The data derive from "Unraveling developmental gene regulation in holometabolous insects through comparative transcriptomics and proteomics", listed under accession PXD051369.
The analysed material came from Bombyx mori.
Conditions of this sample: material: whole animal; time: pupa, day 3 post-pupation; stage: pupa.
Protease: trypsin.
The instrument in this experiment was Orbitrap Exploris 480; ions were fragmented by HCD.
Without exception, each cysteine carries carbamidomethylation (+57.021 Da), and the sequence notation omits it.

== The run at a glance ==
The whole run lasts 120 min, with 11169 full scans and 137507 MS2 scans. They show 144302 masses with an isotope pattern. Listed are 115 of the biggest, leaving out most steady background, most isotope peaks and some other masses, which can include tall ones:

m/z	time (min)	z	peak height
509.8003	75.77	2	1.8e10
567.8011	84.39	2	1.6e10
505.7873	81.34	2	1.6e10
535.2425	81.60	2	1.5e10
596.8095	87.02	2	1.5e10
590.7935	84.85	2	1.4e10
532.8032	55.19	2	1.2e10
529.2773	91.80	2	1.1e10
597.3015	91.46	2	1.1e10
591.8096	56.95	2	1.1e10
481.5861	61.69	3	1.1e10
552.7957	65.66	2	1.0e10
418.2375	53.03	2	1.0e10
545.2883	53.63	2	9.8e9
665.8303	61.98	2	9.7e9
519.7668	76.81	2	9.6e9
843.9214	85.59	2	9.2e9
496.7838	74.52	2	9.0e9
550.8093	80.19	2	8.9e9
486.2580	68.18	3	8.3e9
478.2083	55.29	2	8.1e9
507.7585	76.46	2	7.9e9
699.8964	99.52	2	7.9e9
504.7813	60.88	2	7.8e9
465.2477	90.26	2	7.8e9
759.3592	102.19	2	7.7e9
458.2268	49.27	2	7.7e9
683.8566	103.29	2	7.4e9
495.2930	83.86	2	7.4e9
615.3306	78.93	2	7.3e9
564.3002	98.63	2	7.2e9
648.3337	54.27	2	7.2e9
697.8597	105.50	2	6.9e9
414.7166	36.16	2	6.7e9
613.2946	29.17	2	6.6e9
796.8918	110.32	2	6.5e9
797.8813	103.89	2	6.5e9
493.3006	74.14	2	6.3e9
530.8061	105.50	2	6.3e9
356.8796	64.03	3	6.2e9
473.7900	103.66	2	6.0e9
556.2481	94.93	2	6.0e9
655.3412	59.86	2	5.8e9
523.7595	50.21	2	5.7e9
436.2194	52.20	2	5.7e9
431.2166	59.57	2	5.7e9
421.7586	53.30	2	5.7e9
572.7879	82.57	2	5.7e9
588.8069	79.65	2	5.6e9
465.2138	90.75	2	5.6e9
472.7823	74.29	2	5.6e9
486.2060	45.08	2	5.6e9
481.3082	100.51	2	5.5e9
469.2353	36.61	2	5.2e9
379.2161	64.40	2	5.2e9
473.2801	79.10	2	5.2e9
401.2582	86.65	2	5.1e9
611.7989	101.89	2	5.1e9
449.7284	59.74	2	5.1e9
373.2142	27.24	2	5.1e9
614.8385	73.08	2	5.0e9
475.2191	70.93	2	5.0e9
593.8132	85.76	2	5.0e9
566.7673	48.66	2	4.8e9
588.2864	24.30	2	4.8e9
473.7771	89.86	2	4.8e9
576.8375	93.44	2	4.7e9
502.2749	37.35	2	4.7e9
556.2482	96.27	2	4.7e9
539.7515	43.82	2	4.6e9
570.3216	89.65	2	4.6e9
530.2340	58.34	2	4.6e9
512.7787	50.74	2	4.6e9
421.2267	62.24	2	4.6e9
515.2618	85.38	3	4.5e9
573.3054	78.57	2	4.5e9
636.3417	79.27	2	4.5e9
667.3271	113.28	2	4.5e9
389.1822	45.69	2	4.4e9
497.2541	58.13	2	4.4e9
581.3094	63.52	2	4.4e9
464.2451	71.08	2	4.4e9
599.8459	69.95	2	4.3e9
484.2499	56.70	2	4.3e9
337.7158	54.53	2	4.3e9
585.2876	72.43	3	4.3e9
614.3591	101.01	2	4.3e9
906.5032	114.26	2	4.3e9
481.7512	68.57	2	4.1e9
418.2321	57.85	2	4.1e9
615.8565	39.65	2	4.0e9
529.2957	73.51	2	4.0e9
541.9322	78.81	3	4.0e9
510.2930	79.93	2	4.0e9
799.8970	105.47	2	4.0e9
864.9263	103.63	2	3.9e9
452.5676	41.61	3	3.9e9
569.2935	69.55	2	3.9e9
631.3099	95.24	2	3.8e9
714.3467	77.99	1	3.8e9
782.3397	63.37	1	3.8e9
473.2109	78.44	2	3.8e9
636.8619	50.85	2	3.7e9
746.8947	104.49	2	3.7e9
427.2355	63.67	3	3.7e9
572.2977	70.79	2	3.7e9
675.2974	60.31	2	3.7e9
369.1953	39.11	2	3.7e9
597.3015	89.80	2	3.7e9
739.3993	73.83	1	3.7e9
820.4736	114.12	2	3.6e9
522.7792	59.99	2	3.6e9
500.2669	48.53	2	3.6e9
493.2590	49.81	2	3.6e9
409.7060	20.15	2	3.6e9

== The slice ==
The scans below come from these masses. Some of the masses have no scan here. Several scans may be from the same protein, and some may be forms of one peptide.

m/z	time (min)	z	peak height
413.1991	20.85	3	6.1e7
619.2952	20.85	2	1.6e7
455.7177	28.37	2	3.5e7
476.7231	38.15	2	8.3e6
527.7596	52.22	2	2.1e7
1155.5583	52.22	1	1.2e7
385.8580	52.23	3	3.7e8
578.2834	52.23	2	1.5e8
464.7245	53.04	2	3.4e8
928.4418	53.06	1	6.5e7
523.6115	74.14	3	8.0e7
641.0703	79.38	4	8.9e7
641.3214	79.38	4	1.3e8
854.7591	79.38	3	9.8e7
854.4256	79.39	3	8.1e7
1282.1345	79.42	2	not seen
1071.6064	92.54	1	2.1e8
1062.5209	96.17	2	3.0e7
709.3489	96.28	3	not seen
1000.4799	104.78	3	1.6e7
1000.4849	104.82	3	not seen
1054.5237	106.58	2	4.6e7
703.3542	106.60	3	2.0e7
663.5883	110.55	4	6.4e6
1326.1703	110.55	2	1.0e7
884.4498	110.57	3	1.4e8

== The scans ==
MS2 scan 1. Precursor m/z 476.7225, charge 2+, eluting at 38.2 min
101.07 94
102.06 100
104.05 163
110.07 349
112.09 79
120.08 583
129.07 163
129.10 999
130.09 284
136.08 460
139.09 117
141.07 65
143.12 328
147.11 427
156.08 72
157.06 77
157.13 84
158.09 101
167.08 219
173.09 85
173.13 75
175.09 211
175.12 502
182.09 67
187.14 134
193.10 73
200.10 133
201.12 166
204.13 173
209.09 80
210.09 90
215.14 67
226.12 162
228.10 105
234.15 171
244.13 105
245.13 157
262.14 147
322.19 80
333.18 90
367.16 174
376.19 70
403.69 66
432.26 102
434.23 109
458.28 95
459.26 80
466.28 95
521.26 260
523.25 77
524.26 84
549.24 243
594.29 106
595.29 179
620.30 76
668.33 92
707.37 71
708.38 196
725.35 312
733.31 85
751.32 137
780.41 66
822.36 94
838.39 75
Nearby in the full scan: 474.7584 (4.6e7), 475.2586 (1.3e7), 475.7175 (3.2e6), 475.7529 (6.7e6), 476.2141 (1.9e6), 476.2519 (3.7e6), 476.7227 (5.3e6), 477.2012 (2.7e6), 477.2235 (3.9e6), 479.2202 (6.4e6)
Ranking:
- [Acetyl]-NAGFSTADK (probable)
What each peak is: 147.11 [y1], 262.14 [y2], 333.18 [y3], 434.23 [y4], 521.26 [y5], 668.33 [y6], 725.35 [y7], 157.06 [b1], 228.10 [b2], 129.10 [y1-H2O], 130.09 [y1-NH3], 244.13 [y2-H2O], 210.09 [b2-H2O], 129.07 [a1], 200.10 [a2], 120.08 [imm(F)]

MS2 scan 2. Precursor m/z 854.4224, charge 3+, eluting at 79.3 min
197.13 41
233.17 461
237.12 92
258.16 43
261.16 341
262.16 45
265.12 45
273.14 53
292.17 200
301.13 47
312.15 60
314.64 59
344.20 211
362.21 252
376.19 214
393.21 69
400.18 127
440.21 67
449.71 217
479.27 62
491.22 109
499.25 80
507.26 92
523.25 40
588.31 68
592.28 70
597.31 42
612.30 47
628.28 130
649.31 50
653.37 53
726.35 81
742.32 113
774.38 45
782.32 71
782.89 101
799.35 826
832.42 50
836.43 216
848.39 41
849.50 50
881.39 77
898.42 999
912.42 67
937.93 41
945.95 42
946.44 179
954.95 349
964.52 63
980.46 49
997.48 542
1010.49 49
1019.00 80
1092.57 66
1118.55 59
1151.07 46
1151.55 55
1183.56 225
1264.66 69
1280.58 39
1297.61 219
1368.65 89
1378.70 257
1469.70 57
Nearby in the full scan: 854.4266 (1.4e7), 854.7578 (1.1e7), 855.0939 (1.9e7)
Ranking:
- FLTYKPVDQTANWVVGNHDNSR (secure)
What each peak is: 262.16 [y2], 376.19 [y3], 491.22 [y4], 628.28 [y5], 314.64 [y5++], 742.32 [y6], 799.35 [y7], 400.18 [y7++], 898.42 [y8], 449.71 [y8++], 997.48 [y9], 499.25 [y9++], 1183.56 [y10], 592.28 [y10++], 1297.61 [y11], 649.31 [y11++], 1368.65 [y12], 1469.70 [y13], 954.95 [y17++], 1019.00 [y18++], 1151.07 [y20++], 261.16 [b2], 362.21 [b3], 653.37 [b5], 849.50 [b7], 964.52 [b8], 1092.57 [b9], 597.31 [b10++], 1264.66 [b11], 1378.70 [b12], 782.89 [b13++], 832.42 [b14++], 782.32 [y7-NH3], 881.39 [y8-NH3], 980.46 [y9-NH3], 1280.58 [y11-NH3], 726.35 [y13-H2O++], 945.95 [y17-H2O++], 946.44 [y17-NH3++], 1010.49 [y18-NH3++], 344.20 [b3-H2O], 507.26 [b4-H2O], 588.31 [b10-H2O++], 774.38 [b13-NH3++], 233.17 [a2], 197.13 [int(PV)], 237.12 [int(TY-CO)], 265.12 [int(TY)], 273.14 [int(NW-CO)], 292.17 [int(YK)], 301.13 [int(NW)], 393.21 [int(TYK)], 612.30 [int(PVDQTA)]

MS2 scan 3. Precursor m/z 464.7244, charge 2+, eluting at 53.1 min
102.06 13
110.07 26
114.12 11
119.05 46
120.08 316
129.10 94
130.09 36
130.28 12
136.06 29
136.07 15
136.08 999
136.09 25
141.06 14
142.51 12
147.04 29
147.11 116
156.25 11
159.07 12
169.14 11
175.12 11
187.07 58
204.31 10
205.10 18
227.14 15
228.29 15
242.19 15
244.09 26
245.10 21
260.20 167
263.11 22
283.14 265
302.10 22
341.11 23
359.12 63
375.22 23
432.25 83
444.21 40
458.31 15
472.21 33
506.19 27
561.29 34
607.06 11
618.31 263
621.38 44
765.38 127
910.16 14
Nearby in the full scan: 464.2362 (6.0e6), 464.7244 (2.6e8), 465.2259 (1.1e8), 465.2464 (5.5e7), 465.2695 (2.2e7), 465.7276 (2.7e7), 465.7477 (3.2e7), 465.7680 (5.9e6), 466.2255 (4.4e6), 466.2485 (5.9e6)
Ranking:
- YFGEGDLK (secure)
What each peak is: 147.11 [y1], 260.20 [y2], 375.22 [y3], 432.25 [y4], 561.29 [y5], 618.31 [y6], 765.38 [y7], 129.10 [y1-H2O], 130.09 [y1-NH3], 242.19 [y2-H2O], 283.14 [a2], 159.07 [int(GE-CO)], 187.07 [int(GE)], 205.10 [int(FG)], 244.09 [int(GEG)], 302.10 [int(EGD)], 359.12 [int(GEGD)], 102.06 [imm(E)], 120.08 [imm(F)], 136.08 [imm(Y)]

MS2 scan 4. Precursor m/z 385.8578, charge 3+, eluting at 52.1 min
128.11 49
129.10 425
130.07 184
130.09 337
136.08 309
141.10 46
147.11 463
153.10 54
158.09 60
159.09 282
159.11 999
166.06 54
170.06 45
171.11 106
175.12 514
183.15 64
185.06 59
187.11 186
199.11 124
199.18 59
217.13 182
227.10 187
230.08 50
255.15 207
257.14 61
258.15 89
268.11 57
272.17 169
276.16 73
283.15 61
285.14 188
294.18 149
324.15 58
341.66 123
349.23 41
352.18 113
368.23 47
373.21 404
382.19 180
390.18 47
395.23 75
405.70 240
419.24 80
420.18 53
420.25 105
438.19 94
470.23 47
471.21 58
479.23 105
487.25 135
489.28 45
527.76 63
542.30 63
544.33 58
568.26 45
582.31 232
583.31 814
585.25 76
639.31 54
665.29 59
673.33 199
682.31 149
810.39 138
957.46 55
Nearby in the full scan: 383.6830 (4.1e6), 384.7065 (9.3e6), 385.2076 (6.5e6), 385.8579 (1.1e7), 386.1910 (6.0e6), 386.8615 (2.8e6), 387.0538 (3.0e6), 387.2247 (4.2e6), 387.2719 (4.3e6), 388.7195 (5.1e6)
Ranking:
- TPFHWNPEK (secure)
What each peak is: 147.11 [y1], 276.16 [y2], 373.21 [y3], 187.11 [y3++], 487.25 [y4], 673.33 [y5], 810.39 [y6], 405.70 [y6++], 957.46 [y7], 479.23 [y7++], 527.76 [y8++], 352.18 [y8+++], 199.11 [b2], 129.10 [y1-H2O], 130.09 [y1-NH3], 258.15 [y2-H2O], 130.07 [y2-NH3++], 470.23 [y4-NH3], 171.11 [a2], 382.19 [int(PFH)], 438.19 [int(HWN)], 471.21 [int(FHW)], 568.26 [int(PFHW)], 682.31 [int(PFHWN)], 159.09 [imm(W)]

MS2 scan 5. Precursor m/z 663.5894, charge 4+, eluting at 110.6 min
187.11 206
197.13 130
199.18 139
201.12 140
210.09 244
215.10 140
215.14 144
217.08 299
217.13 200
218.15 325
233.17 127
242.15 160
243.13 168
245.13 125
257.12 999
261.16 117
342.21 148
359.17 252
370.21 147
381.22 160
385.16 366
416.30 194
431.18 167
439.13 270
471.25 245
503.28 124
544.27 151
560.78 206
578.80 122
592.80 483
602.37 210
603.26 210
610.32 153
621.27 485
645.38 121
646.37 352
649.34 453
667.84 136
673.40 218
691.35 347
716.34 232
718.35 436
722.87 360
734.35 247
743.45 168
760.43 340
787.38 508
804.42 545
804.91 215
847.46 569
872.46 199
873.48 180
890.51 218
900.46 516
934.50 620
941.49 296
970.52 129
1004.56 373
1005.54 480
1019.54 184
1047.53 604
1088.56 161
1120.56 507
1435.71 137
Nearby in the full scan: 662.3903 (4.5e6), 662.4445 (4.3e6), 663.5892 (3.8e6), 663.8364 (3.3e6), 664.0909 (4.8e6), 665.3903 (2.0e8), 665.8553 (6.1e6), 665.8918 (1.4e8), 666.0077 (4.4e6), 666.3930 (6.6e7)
Ranking:
- GAQIPFNFDLITDVDASSSAADIKR (secure)
What each peak is: 416.30 [y3], 602.37 [y5], 673.40 [y6], 760.43 [y7], 847.46 [y8], 934.50 [y9], 1005.54 [y10], 503.28 [y10++], 1120.56 [y11], 560.78 [y11++], 610.32 [y12++], 667.84 [y13++], 1435.71 [y14], 718.35 [y14++], 257.12 [b3], 370.21 [b4], 342.21 [a4], 359.17 [int(PFN)], 431.18 [int(TDVD)], 621.27 [int(PFNFD)], 734.35 [int(PFNFDL)]
Probably co-isolated: MRDEAIALFHLFYYAK (3+, m/z 663.34): 218.15 [y2], 381.22 [y3], 603.26 [b5], 691.35 [y5], 716.34 [b6], 787.38 [b7], 900.46 [b8], 941.49 [y7], 1047.53 [b9], 1088.56 [y8]

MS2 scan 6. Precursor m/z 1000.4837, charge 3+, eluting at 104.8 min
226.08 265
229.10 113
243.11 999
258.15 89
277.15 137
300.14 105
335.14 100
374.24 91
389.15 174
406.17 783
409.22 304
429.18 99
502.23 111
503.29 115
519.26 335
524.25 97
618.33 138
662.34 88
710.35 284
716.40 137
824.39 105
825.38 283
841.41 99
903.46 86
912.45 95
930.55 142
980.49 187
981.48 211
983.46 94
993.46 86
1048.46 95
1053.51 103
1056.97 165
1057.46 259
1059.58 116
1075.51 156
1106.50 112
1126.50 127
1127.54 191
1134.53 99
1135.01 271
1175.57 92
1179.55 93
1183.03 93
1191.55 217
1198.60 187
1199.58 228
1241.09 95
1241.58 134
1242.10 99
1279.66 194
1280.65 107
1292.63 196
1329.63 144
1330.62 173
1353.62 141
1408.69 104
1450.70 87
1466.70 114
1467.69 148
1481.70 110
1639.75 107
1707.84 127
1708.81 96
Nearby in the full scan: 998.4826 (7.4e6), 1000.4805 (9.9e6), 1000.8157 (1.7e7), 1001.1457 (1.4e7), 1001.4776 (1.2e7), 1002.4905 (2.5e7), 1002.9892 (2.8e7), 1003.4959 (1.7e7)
Ranking:
- NAGFSTADKTWLPMAEGYETLNVEVQK (probable)
What each peak is: 374.24 [y3], 716.40 [y6], 1059.58 [y9], 1279.66 [y11], 1408.69 [y12], 1707.84 [y15], 243.11 [b3], 993.46 [b10], 1179.55 [b11], 1292.63 [b12], 258.15 [y2-NH3], 226.08 [b3-NH3], 300.14 [int(PMA)], 429.18 [int(PMAE)]

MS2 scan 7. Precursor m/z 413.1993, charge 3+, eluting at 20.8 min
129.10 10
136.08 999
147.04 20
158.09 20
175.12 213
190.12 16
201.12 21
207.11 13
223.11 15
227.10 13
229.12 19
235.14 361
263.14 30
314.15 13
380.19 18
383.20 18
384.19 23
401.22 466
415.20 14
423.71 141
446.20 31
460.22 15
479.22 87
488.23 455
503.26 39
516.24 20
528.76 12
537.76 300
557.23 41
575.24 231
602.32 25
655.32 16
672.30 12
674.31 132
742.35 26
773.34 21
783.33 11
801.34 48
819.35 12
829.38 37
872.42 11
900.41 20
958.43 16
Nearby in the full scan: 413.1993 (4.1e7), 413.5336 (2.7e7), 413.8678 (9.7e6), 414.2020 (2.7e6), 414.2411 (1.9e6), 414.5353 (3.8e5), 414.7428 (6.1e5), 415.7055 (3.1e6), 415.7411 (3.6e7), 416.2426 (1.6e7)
Ranking:
- YVESSRDPER (secure)
What each peak is: 175.12 [y1], 401.22 [y3], 516.24 [y4], 380.19 [y6++], 423.71 [y7++], 488.23 [y8++], 537.76 [y9++], 263.14 [b2], 158.09 [y1-NH3], 383.20 [y3-H2O], 384.19 [y3-NH3], 655.32 [y5-NH3], 742.35 [y6-NH3], 829.38 [y7-NH3], 415.20 [y7-NH3++], 958.43 [y8-NH3], 479.22 [y8-H2O++], 528.76 [y9-H2O++], 235.14 [a2], 201.12 [int(VE-CO)], 227.10 [int(PE)], 229.12 [int(VE)], 446.20 [int(SSRD)], 460.22 [int(ESSR)], 136.08 [imm(Y)]

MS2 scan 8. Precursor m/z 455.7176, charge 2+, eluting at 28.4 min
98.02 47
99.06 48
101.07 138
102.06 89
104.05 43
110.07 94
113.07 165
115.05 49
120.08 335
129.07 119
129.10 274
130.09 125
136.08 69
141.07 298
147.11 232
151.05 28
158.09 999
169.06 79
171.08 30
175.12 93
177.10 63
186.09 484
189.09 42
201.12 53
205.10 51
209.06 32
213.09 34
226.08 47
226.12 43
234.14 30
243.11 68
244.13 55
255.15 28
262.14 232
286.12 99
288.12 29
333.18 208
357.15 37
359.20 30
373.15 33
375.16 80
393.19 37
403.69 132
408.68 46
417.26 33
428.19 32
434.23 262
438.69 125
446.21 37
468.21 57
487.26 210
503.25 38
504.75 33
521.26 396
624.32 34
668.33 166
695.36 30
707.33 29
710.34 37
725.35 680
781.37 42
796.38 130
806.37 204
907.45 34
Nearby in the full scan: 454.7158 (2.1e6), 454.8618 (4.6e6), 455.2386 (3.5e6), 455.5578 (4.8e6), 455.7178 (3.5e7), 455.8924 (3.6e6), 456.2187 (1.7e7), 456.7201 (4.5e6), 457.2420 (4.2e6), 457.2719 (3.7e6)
Compared with scan 1, this peptide measures about 42.01 Da lighter. Shared peaks include scan 1's y1, y2, y3, y4, y5, y6 and y7. Moved by the same mass: scan 1's b2 to 186.09.
Ranking:
- NAGFSTADK (secure)
What each peak is: 147.11 [y1], 262.14 [y2], 333.18 [y3], 434.23 [y4], 521.26 [y5], 668.33 [y6], 725.35 [y7], 796.38 [y8], 186.09 [b2], 243.11 [b3], 129.10 [y1-H2O], 130.09 [y1-NH3], 244.13 [y2-H2O], 503.25 [y5-H2O], 169.06 [b2-NH3], 226.08 [b3-NH3], 373.15 [b4-NH3], 158.09 [a2], 101.07 [int(AG-CO)], 129.07 [int(AG)], 171.08 [int(ST-H2O)], 177.10 [int(GF-CO)], 189.09 [int(ST)], 205.10 [int(GF)], 288.12 [int(TAD)], 120.08 [imm(F)]

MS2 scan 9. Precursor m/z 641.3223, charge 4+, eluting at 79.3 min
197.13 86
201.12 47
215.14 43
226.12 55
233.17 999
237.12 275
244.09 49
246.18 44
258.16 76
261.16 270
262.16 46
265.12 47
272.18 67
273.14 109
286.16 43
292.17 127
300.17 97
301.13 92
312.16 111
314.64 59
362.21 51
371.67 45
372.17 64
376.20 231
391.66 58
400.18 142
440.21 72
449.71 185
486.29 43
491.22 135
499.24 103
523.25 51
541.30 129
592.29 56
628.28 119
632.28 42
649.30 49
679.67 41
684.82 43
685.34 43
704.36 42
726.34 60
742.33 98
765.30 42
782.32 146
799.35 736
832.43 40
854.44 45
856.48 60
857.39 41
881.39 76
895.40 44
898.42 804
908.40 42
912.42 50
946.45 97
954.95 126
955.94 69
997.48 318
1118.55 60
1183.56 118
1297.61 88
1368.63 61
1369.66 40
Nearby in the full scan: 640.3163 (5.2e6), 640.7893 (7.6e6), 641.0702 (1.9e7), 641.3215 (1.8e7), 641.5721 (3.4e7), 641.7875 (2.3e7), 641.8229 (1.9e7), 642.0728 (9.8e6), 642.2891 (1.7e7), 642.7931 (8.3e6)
Ranking:
- FLTYKPVDQTANWVVGNHDNSR isolated at M+1 (secure)
What each peak is: 376.20 [y3], 491.22 [y4], 628.28 [y5], 314.64 [y5++], 742.33 [y6], 371.67 [y6++], 799.35 [y7], 400.18 [y7++], 898.42 [y8], 449.71 [y8++], 997.48 [y9], 499.24 [y9++], 1183.56 [y10], 592.29 [y10++], 1297.61 [y11], 649.30 [y11++], 1368.63 [y12], 684.82 [y12++], 954.95 [y17++], 679.67 [y18+++], 261.16 [b2], 362.21 [b3], 832.43 [b14++], 782.32 [y7-NH3], 391.66 [y7-NH3++], 881.39 [y8-NH3], 726.34 [y13-H2O++], 946.45 [y17-NH3++], 233.17 [a2], 197.13 [int(PV)], 215.14 [int(LT)], 237.12 [int(TY-CO)], 244.09 [int(DQ)], 258.16 [int(WV-CO)], 265.12 [int(TY)], 273.14 [int(NW-CO)], 286.16 [int(WV)], 292.17 [int(YK)], 301.13 [int(NW)], 312.16 [int(PVD)], 372.17 [int(ANW)]

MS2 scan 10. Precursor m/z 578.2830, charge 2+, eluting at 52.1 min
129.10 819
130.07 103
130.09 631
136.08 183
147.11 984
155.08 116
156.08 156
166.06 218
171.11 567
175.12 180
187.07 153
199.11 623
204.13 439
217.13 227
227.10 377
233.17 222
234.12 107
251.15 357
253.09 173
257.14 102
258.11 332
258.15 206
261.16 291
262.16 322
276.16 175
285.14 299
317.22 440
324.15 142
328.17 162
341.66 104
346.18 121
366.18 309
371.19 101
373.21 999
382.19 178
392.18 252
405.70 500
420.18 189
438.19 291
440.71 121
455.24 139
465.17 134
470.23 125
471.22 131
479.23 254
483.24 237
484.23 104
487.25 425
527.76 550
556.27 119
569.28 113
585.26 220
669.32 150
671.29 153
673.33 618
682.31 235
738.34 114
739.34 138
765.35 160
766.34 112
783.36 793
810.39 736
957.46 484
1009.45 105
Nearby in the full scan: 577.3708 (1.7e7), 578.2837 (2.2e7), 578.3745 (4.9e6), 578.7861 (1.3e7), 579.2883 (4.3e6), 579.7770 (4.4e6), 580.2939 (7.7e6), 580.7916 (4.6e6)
Same neutral mass as scan 4, at another charge and at about the same time. Shared peaks include that scan's y3, y4, y5, y6, y6++, y7, y7++ and y8++.
Ranking:
- TPFHWNPEK (secure)
What each peak is: 147.11 [y1], 276.16 [y2], 373.21 [y3], 487.25 [y4], 673.33 [y5], 810.39 [y6], 405.70 [y6++], 957.46 [y7], 479.23 [y7++], 527.76 [y8++], 199.11 [b2], 346.18 [b3], 483.24 [b4], 669.32 [b5], 783.36 [b6], 392.18 [b6++], 440.71 [b7++], 1009.45 [b8], 129.10 [y1-H2O], 130.09 [y1-NH3], 258.15 [y2-H2O], 470.23 [y4-NH3], 328.17 [b3-H2O], 765.35 [b6-H2O], 766.34 [b6-NH3], 171.11 [a2], 455.24 [a4], 569.28 [prec-H2O++], 227.10 [int(PE)], 257.14 [int(FH-CO)], 285.14 [int(FH)], 324.15 [int(HW)], 382.19 [int(PFH)], 438.19 [int(HWN)], 471.22 [int(FHW)], 585.26 [int(FHWN)], 682.31 [int(PFHWN)]

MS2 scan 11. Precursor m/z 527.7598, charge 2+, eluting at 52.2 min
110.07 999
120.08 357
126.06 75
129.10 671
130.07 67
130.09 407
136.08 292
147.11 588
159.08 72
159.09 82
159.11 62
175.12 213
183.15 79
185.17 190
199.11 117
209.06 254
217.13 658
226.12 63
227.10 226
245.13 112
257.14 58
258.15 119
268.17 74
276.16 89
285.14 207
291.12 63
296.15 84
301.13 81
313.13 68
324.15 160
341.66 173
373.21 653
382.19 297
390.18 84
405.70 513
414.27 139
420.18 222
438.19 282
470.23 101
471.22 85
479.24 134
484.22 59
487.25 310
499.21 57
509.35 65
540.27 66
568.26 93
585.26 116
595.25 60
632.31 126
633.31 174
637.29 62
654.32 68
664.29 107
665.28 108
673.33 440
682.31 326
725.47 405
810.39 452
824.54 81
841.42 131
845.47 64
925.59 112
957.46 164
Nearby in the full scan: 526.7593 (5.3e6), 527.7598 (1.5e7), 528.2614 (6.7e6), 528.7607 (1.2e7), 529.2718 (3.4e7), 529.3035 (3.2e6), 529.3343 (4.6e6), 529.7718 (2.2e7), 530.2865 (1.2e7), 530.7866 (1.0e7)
Against scan 10, this peptide measures about 101.05 Da lighter. The two peak together, so the shorter may have broken off the longer in the ion source. The peaks in common include that scan's y2, y3, y4, y5, y6, y6++, y7 and y7++. Shifted by that mass, divided by the ion's charge: scan 10's b3 to 245.13 (b2 here), b4 to 382.19 (b3 here), b5 to 568.26 (b4 here), b6 to 682.31 (b5 here), b6++ to 341.66 (b5++ here).
Ranking:
- PFHWNPEK (secure)
What each peak is: 147.11 [y1], 276.16 [y2], 373.21 [y3], 487.25 [y4], 673.33 [y5], 810.39 [y6], 405.70 [y6++], 957.46 [y7], 479.24 [y7++], 245.13 [b2], 382.19 [b3], 568.26 [b4], 682.31 [b5], 341.66 [b5++], 390.18 [b6++], 129.10 [y1-H2O], 130.09 [y1-NH3], 258.15 [y2-H2O], 470.23 [y4-NH3], 665.28 [b5-NH3], 217.13 [a2], 540.27 [a4], 654.32 [a5], 199.11 [int(PE-CO)], 227.10 [int(PE)], 257.14 [int(FH-CO)], 285.14 [int(FH)], 296.15 [int(HW-CO)], 301.13 [int(WN)], 324.15 [int(HW)], 438.19 [int(HWN)], 471.22 [int(FHW)], 585.26 [int(FHWN)], 110.07 [imm(H)], 120.08 [imm(F)], 159.09 [imm(W)]

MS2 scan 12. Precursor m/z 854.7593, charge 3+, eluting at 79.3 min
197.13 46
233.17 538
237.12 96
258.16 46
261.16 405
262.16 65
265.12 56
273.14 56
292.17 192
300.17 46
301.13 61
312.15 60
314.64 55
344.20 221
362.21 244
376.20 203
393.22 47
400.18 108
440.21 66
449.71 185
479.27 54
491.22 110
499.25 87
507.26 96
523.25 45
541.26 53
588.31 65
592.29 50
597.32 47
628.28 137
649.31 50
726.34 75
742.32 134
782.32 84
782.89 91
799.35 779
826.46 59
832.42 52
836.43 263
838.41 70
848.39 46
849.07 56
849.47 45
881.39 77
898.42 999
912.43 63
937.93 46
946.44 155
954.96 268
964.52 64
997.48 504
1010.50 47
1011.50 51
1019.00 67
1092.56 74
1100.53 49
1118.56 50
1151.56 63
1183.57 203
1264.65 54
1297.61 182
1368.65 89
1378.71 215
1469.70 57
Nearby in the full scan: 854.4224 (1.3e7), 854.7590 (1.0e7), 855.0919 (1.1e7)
Ranking:
- FLTYKPVDQTANWVVGNHDNSR isolated at M+1 (secure)
What each peak is: 376.20 [y3], 491.22 [y4], 628.28 [y5], 314.64 [y5++], 742.32 [y6], 799.35 [y7], 400.18 [y7++], 898.42 [y8], 449.71 [y8++], 997.48 [y9], 499.25 [y9++], 1183.57 [y10], 592.29 [y10++], 1297.61 [y11], 649.31 [y11++], 1368.65 [y12], 1469.70 [y13], 954.96 [y17++], 1019.00 [y18++], 1100.53 [y19++], 261.16 [b2], 362.21 [b3], 964.52 [b8], 597.32 [b10++], 1264.65 [b11], 1378.71 [b12], 782.89 [b13++], 782.32 [y7-NH3], 881.39 [y8-NH3], 726.34 [y13-H2O++], 848.39 [y15-NH3++], 946.44 [y17-NH3++], 344.20 [b3-H2O], 507.26 [b4-H2O], 588.31 [b10-H2O++], 233.17 [a2], 197.13 [int(PV)], 237.12 [int(TY-CO)], 265.12 [int(TY)], 273.14 [int(NW-CO)], 292.17 [int(YK)], 301.13 [int(NW)], 393.22 [int(TYK)], 541.26 [int(PVDQT)]

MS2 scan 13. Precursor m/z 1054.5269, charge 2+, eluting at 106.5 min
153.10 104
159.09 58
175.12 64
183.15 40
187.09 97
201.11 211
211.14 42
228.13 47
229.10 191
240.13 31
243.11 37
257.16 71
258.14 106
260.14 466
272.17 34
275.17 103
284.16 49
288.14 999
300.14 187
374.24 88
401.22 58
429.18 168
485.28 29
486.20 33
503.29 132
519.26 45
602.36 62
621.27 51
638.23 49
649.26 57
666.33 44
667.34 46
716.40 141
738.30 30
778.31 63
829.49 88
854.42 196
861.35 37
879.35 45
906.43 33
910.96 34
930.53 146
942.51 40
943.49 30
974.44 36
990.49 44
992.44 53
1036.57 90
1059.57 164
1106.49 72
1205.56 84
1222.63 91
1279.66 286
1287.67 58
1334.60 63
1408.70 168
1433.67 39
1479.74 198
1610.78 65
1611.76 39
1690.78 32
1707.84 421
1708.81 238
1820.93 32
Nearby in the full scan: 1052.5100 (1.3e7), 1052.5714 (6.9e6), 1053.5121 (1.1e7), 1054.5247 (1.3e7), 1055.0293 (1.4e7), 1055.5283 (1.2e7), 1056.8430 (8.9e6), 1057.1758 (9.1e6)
Against scan 6, this peptide measures about 891.39 Da lighter. Recurring here: scan 6's y3, y6, y9, y11, y12 and y15.
Ranking:
- TWLPMAEGYETLNVEVQK (secure)
What each peak is: 275.17 [y2], 374.24 [y3], 503.29 [y4], 602.36 [y5], 716.40 [y6], 829.49 [y7], 930.53 [y8], 1059.57 [y9], 1222.63 [y10], 1279.66 [y11], 1408.70 [y12], 1479.74 [y13], 1610.78 [y14], 1707.84 [y15], 854.42 [y15++], 1820.93 [y16], 910.96 [y16++], 288.14 [b2], 401.22 [b3], 257.16 [y2-H2O], 258.14 [y2-NH3], 485.28 [y4-H2O], 1690.78 [y15-NH3], 260.14 [a2], 183.15 [int(LP-CO)], 201.11 [int(PM-CO)], 211.14 [int(LP)], 228.13 [int(LN)], 229.10 [int(PM)], 300.14 [int(PMA)], 429.18 [int(PMAE)], 159.09 [imm(W)]

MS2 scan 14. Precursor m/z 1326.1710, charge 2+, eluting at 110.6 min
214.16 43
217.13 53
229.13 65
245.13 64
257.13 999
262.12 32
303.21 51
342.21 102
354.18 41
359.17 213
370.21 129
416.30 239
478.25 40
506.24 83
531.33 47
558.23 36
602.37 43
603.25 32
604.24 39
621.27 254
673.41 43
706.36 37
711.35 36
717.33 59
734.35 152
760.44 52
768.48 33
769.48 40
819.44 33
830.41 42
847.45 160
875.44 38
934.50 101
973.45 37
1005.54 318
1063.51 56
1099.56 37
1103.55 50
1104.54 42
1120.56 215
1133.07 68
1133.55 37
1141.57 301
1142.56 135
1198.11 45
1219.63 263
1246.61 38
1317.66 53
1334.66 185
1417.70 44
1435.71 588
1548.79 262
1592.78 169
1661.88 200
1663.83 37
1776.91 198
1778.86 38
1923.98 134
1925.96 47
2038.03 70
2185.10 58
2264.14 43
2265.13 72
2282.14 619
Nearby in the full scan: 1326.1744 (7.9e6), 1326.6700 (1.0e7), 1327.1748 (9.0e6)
The same neutral mass as scan 5, in a different charge state and at about the same time. The peaks in common include that scan's y3, y5, y6, y7, y9, y10, y11 and y14.
Ranking:
- GAQIPFNFDLITDVDASSSAADIKR (secure)
What each peak is: 303.21 [y2], 416.30 [y3], 531.33 [y4], 602.37 [y5], 673.41 [y6], 760.44 [y7], 934.50 [y9], 1005.54 [y10], 1120.56 [y11], 1219.63 [y12], 1334.66 [y13], 1435.71 [y14], 1548.79 [y15], 1661.88 [y16], 1776.91 [y17], 1923.98 [y18], 2038.03 [y19], 2185.10 [y20], 2282.14 [y21], 1141.57 [y21++], 1198.11 [y22++], 257.13 [b3], 370.21 [b4], 875.44 [b8], 1103.55 [b10], 1417.70 [y14-H2O], 2264.14 [y21-H2O], 2265.13 [y21-NH3], 1133.07 [y21-NH3++], 711.35 [b7-NH3], 973.45 [b9-NH3], 229.13 [a3], 342.21 [a4], 847.45 [a8], 217.13 [int(PF-CO)], 245.13 [int(PF)], 262.12 [int(FN)], 359.17 [int(PFN)], 506.24 [int(PFNF)], 621.27 [int(PFNFD)], 734.35 [int(PFNFDL)]

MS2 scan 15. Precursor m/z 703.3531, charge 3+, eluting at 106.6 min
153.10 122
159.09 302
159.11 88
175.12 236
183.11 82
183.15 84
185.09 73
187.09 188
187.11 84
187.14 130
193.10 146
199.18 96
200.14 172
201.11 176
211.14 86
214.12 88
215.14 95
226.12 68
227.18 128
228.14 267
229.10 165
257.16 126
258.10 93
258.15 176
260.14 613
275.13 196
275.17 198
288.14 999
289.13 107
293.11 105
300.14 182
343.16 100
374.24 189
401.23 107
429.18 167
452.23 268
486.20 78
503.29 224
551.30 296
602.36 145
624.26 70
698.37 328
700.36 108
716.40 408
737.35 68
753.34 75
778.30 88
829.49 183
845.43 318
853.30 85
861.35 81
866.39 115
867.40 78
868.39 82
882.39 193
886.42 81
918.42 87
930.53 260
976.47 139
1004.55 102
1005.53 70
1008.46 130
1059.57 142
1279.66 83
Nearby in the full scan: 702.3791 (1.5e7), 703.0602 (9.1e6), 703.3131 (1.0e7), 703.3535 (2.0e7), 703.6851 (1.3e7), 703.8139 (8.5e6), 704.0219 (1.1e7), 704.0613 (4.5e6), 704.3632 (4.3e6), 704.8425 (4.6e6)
Same neutral mass as scan 13, at another charge and at about the same time. Shared peaks include scan 13's y3, y4, y5, y6, y7, y8, y9 and y11.
Ranking:
- TWLPMAEGYETLNVEVQK (secure)
What each peak is: 275.17 [y2], 374.24 [y3], 503.29 [y4], 602.36 [y5], 716.40 [y6], 829.49 [y7], 930.53 [y8], 1059.57 [y9], 1279.66 [y11], 288.14 [b2], 401.23 [b3], 700.36 [b6], 886.42 [b8], 257.16 [y2-H2O], 258.15 [y2-NH3], 868.39 [b8-H2O], 260.14 [a2], 300.14 [int(PMA)], 343.16 [int(NVE)], 429.18 [int(PMAE)], 159.09 [imm(W)]

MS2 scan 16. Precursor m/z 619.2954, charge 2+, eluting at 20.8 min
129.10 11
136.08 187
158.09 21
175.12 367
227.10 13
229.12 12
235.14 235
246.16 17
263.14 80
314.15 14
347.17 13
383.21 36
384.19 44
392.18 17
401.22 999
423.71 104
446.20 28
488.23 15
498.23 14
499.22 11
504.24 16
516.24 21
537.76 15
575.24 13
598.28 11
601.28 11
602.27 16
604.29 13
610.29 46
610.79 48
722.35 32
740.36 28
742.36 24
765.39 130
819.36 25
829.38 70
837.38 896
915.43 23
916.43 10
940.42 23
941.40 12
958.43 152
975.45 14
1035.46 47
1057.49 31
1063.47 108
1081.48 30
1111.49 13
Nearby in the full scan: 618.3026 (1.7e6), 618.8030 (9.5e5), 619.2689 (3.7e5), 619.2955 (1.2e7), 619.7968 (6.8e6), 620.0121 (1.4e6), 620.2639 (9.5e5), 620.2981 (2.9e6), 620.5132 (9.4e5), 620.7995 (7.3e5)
Same neutral mass as scan 7, at another charge and at about the same time. Shared peaks include that scan's b2, y1, y3, y4, y7++, y8++ and y9++.
Ranking:
- YVESSRDPER (secure)
What each peak is: 175.12 [y1], 401.22 [y3], 516.24 [y4], 423.71 [y7++], 975.45 [y8], 488.23 [y8++], 537.76 [y9++], 263.14 [b2], 392.18 [b3], 722.35 [b6], 837.38 [b7], 1063.47 [b9], 158.09 [y1-NH3], 383.21 [y3-H2O], 384.19 [y3-NH3], 498.23 [y4-H2O], 499.22 [y4-NH3], 829.38 [y7-NH3], 958.43 [y8-NH3], 1057.49 [y9-NH3], 819.36 [b7-H2O], 916.43 [b8-H2O], 235.14 [a2], 610.29 [prec-H2O++], 610.79 [prec-NH3++], 227.10 [int(PE)], 229.12 [int(VE)], 446.20 [int(SSRD)], 136.08 [imm(Y)]

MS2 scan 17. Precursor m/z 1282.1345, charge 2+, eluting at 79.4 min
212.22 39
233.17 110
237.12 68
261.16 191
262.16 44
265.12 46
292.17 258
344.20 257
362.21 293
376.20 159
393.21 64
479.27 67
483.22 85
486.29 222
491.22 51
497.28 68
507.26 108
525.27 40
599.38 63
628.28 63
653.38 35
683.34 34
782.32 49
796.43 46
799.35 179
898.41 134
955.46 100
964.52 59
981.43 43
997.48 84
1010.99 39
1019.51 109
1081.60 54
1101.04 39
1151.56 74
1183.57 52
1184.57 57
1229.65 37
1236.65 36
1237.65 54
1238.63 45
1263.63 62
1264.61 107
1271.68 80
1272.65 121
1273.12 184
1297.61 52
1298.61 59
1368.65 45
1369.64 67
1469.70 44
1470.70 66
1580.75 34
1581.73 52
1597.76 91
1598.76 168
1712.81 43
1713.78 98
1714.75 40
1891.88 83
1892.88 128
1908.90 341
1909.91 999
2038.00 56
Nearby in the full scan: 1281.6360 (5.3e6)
Ranking:
- FLTYKPVDQ[Deamidated]TANWVVGNHDNSR isolated at M+1 (favoured)
- FLTYKPVDQTAN[Deamidated]WVVGNHDNSR isolated at M+1 (outside chance)
What each peak is under the best match: 376.20 [y3], 491.22 [y4], 628.28 [y5], 799.35 [y7], 898.41 [y8], 997.48 [y9], 1183.57 [y10], 1297.61 [y11], 1368.65 [y12], 1469.70 [y13], 1598.76 [y14], 1713.78 [y15], 1909.91 [y17], 955.46 [y17++], 2038.00 [y18], 1019.51 [y18++], 1101.04 [y19++], 1151.56 [y20++], 261.16 [b2], 362.21 [b3], 525.27 [b4], 653.38 [b5], 964.52 [b8], 782.32 [y7-NH3], 1580.75 [y14-H2O], 1581.73 [y14-NH3], 1891.88 [y17-H2O], 1892.88 [y17-NH3], 1010.99 [y18-NH3++], 344.20 [b3-H2O], 507.26 [b4-H2O], 233.17 [a2], 497.28 [a4], 1273.12 [prec-NH3++], 237.12 [int(TY-CO)], 265.12 [int(TY)], 292.17 [int(YK)], 393.21 [int(TYK)], 1184.57 [y10 isotope], 1298.61 [y11 isotope], 1369.64 [y12 isotope], 1470.70 [y13 isotope]

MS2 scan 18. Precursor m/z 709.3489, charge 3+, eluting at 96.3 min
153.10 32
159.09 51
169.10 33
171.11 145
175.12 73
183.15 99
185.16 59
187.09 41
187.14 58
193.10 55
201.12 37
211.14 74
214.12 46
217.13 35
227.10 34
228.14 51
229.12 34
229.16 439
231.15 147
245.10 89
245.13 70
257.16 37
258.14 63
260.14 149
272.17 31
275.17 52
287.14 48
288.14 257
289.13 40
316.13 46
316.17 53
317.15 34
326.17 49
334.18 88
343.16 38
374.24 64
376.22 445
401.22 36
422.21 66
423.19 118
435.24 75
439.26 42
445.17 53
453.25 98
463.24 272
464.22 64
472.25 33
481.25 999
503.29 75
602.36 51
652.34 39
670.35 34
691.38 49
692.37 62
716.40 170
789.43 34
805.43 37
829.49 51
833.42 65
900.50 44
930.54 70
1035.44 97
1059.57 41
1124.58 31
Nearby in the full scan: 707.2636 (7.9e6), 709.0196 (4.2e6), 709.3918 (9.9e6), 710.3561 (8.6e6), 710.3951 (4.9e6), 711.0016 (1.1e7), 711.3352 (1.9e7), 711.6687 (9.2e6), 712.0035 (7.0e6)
Ranking:
- TWLPM[Oxidation]AEGYETLNVEVQK isolated at M+2 (probable)
What each peak is: 275.17 [y2], 374.24 [y3], 503.29 [y4], 602.36 [y5], 716.40 [y6], 829.49 [y7], 930.54 [y8], 1059.57 [y9], 288.14 [b2], 401.22 [b3], 257.16 [y2-H2O], 258.14 [y2-NH3], 260.14 [a2], 159.09 [imm(W)]

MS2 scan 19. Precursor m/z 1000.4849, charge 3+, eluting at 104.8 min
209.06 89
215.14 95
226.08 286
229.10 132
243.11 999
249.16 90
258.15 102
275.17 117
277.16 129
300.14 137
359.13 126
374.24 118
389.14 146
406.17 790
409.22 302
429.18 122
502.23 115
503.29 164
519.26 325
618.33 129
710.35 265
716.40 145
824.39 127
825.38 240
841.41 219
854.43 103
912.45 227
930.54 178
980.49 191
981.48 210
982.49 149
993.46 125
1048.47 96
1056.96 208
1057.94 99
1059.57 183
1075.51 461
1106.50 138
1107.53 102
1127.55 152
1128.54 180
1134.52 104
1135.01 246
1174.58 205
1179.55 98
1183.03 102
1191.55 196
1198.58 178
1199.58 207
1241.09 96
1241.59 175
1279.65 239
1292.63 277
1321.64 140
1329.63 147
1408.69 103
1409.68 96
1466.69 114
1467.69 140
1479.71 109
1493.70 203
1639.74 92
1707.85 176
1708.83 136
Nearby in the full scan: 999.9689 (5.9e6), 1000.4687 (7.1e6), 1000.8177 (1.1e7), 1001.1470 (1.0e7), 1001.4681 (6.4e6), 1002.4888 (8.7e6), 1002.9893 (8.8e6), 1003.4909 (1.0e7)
Same precursor as scan 6 and at about the same time. Recurring here: that scan's b11, b12, y3, y6, y9, y11, y12 and y15.
Ranking:
- NAGFSTADKTWLPMAEGYETLNVEVQK (secure)
What each peak is: 275.17 [y2], 374.24 [y3], 503.29 [y4], 716.40 [y6], 930.54 [y8], 1059.57 [y9], 1279.65 [y11], 1408.69 [y12], 1479.71 [y13], 1707.85 [y15], 243.11 [b3], 993.46 [b10], 1179.55 [b11], 1292.63 [b12], 258.15 [y2-NH3], 226.08 [b3-NH3], 300.14 [int(PMA)], 429.18 [int(PMAE)]

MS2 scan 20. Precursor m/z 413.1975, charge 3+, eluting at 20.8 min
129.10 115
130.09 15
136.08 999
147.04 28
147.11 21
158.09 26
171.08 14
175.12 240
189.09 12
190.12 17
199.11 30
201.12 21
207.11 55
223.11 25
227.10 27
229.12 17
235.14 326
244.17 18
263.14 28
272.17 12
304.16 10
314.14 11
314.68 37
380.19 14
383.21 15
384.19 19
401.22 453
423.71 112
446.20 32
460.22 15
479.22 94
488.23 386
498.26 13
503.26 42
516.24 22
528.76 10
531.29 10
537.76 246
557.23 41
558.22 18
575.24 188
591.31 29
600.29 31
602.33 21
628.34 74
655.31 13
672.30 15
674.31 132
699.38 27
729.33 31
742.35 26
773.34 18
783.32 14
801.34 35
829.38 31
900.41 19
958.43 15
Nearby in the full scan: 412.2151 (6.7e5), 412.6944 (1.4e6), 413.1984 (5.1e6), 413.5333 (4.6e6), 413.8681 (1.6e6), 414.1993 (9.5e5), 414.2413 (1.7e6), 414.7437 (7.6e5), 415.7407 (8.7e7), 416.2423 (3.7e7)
Same precursor as scan 7 and at about the same time. Shared peaks include that scan's b2, y1, y3, y4, y6++, y7++, y8++ and y9++.
Ranking:
- YVESSRDPER (secure)
What each peak is: 175.12 [y1], 304.16 [y2], 401.22 [y3], 516.24 [y4], 380.19 [y6++], 423.71 [y7++], 488.23 [y8++], 537.76 [y9++], 263.14 [b2], 158.09 [y1-NH3], 383.21 [y3-H2O], 384.19 [y3-NH3], 655.31 [y5-NH3], 742.35 [y6-NH3], 829.38 [y7-NH3], 958.43 [y8-NH3], 479.22 [y8-H2O++], 528.76 [y9-H2O++], 235.14 [a2], 199.11 [int(PE-CO)], 201.12 [int(VE-CO)], 227.10 [int(PE)], 229.12 [int(VE)], 446.20 [int(SSRD)], 460.22 [int(ESSR)], 136.08 [imm(Y)]

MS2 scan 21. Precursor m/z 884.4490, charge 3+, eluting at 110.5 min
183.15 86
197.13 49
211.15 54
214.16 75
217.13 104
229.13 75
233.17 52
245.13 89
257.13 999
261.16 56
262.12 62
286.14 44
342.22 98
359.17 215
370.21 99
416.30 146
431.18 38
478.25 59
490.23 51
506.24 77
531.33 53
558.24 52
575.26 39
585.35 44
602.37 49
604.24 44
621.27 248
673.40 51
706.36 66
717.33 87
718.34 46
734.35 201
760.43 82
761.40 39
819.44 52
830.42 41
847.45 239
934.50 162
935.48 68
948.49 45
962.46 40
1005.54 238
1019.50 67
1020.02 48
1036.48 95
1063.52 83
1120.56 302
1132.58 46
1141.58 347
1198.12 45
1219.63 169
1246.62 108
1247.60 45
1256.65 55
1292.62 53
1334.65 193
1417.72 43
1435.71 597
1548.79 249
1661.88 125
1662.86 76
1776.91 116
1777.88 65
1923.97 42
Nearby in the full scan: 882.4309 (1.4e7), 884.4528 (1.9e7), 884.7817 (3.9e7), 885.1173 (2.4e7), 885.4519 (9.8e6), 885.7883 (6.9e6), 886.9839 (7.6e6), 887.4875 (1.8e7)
Same neutral mass as scan 14, at another charge and at about the same time. Shared peaks include that scan's y13, y14, y15, y16, y17, y18, y21++ and y22++.
Ranking:
- GAQIPFNFDLITDVDASSSAADIKR (secure)
What each peak is: 416.30 [y3], 531.33 [y4], 602.37 [y5], 673.40 [y6], 760.43 [y7], 934.50 [y9], 1005.54 [y10], 1120.56 [y11], 1219.63 [y12], 1334.65 [y13], 1435.71 [y14], 1548.79 [y15], 1661.88 [y16], 1776.91 [y17], 1923.97 [y18], 1019.50 [y19++], 1141.58 [y21++], 1198.12 [y22++], 257.13 [b3], 370.21 [b4], 229.13 [a3], 342.22 [a4], 183.15 [int(IP-CO)], 211.15 [int(IP)], 217.13 [int(PF-CO)], 245.13 [int(PF)], 262.12 [int(FN)], 286.14 [int(VDA)], 359.17 [int(PFN)], 431.18 [int(TDVD)], 490.23 [int(NFDL)], 506.24 [int(PFNF)], 621.27 [int(PFNFD)], 734.35 [int(PFNFDL)]

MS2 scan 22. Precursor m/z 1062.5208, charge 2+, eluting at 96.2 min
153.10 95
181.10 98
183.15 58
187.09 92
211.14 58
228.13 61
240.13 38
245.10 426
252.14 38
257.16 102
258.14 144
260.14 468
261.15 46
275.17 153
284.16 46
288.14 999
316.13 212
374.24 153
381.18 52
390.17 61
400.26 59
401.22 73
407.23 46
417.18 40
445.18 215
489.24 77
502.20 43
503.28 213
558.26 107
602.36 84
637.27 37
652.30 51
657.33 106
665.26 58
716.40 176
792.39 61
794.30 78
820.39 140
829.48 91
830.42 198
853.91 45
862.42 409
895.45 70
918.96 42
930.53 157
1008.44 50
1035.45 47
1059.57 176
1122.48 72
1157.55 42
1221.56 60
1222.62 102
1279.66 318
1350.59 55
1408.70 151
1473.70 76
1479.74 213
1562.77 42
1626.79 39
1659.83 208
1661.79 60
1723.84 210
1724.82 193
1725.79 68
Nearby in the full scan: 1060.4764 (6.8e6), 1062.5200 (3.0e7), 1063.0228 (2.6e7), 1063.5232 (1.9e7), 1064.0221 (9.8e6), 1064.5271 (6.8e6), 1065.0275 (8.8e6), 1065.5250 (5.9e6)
Against scan 13, this peptide measures about 15.99 Da heavier. Shared peaks include scan 13's y5, y6, y7, y8, y9, y11, y12 and y13. Moved by the same mass, divided by the ion's charge: scan 13's y14 to 1626.79, y15 to 1723.84, y15++ to 862.42, y16++ to 918.96.
Ranking:
- TWLPM[Oxidation]AEGYETLNVEVQK (secure)
What each peak is: 275.17 [y2], 374.24 [y3], 503.28 [y4], 602.36 [y5], 716.40 [y6], 829.48 [y7], 930.53 [y8], 1059.57 [y9], 1279.66 [y11], 1408.70 [y12], 1479.74 [y13], 1626.79 [y14], 1723.84 [y15], 862.42 [y15++], 918.96 [y16++], 288.14 [b2], 401.22 [b3], 257.16 [y2-H2O], 258.14 [y2-NH3], 1659.83 [y15-CH4SO], 830.42 [y15-CH4SO++], 853.91 [y15-NH3++], 260.14 [a2], 183.15 [int(LP-CO)], 211.14 [int(LP)], 228.13 [int(LN)], 245.10 [int(PM[Oxidation])], 316.13 [int(PM[Oxidation]A)], 445.18 [int(PM[Oxidation]AE)], 502.20 [int(PM[Oxidation]AEG)], 665.26 [int(PM[Oxidation]AEGY)]

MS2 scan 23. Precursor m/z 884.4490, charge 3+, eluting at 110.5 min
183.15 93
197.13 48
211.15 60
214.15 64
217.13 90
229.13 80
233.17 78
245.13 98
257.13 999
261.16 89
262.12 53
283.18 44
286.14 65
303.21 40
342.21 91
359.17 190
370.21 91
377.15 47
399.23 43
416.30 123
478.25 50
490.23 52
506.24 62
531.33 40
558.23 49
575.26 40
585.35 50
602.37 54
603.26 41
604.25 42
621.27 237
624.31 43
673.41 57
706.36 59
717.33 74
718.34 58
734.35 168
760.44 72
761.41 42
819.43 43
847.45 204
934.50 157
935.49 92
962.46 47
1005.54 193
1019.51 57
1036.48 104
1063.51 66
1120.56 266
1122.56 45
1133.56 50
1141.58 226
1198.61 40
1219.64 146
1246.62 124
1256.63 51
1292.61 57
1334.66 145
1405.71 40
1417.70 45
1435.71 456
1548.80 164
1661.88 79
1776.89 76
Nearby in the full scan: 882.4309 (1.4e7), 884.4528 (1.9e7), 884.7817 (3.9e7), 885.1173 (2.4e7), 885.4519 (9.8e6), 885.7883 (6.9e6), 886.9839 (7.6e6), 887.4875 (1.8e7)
The same precursor as scan 21 and at about the same time. Shared peaks include scan 21's y12, y13, y14, y15, y16, y17, y19++ and y21++.
Ranking:
- GAQIPFNFDLITDVDASSSAADIKR (secure)
What each peak is: 303.21 [y2], 416.30 [y3], 531.33 [y4], 602.37 [y5], 673.41 [y6], 760.44 [y7], 934.50 [y9], 1005.54 [y10], 1120.56 [y11], 1219.64 [y12], 1334.66 [y13], 1435.71 [y14], 1548.80 [y15], 1661.88 [y16], 1776.89 [y17], 1019.51 [y19++], 1141.58 [y21++], 257.13 [b3], 370.21 [b4], 585.35 [y5-NH3], 1417.70 [y14-H2O], 1198.61 [b11-H2O], 229.13 [a3], 342.21 [a4], 183.15 [int(IP-CO)], 211.15 [int(IP)], 217.13 [int(PF-CO)], 245.13 [int(PF)], 262.12 [int(FN)], 286.14 [int(VDA)], 359.17 [int(PFN)], 377.15 [int(NFD)], 490.23 [int(NFDL)], 506.24 [int(PFNF)], 621.27 [int(PFNFD)], 734.35 [int(PFNFDL)]

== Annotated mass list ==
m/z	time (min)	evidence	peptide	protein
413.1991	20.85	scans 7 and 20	YVESSRDPER	BmMal1
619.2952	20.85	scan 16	YVESSRDPER	BmMal1
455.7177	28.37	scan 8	NAGFSTADK	BmMal1
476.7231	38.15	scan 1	[Acetyl]-NAGFSTADK	BmMal1
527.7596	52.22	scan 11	PFHWNPEK	BmMal1
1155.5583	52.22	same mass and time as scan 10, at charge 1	TPFHWNPEK	BmMal1
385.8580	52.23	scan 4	TPFHWNPEK	BmMal1
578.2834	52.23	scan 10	TPFHWNPEK	BmMal1
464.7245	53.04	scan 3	YFGEGDLK	BmMal1
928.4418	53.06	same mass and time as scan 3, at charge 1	YFGEGDLK	BmMal1
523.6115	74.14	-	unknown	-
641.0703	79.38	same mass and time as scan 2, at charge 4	FLTYKPVDQTANWVVGNHDNSR	BmMal1
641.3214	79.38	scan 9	FLTYKPVDQTANWVVGNHDNSR isolated at M+1	BmMal1
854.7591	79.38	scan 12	FLTYKPVDQTANWVVGNHDNSR isolated at M+1	BmMal1
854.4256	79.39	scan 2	FLTYKPVDQTANWVVGNHDNSR	BmMal1
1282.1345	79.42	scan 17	FLTYKPVDQ[Deamidated]TANWVVGNHDNSR isolated at M+1 (uncertain)	BmMal1
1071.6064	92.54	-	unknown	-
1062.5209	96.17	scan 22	TWLPM[Oxidation]AEGYETLNVEVQK	BmMal1
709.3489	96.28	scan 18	TWLPM[Oxidation]AEGYETLNVEVQK isolated at M+2	BmMal1
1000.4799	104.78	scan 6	NAGFSTADKTWLPMAEGYETLNVEVQK	BmMal1
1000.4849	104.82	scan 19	NAGFSTADKTWLPMAEGYETLNVEVQK	BmMal1
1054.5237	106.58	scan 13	TWLPMAEGYETLNVEVQK	BmMal1
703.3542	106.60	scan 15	TWLPMAEGYETLNVEVQK	BmMal1
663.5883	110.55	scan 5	GAQIPFNFDLITDVDASSSAADIKR	BmMal1
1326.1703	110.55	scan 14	GAQIPFNFDLITDVDASSSAADIKR	BmMal1
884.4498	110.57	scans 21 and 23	GAQIPFNFDLITDVDASSSAADIKR	BmMal1

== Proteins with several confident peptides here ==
- Scans 1, 2, 3, 4, 5, 6, 7, 8, 9, 10, 11, 12, 13, 14, 15, 16, 17, 18, 19, 20, 21, 22 and 23: 9 peptides of alpha-glucosidase (BmMal1, H9J0L9). These scans cover residues 310-342, 347-368 and 426-471 of its 579 residues.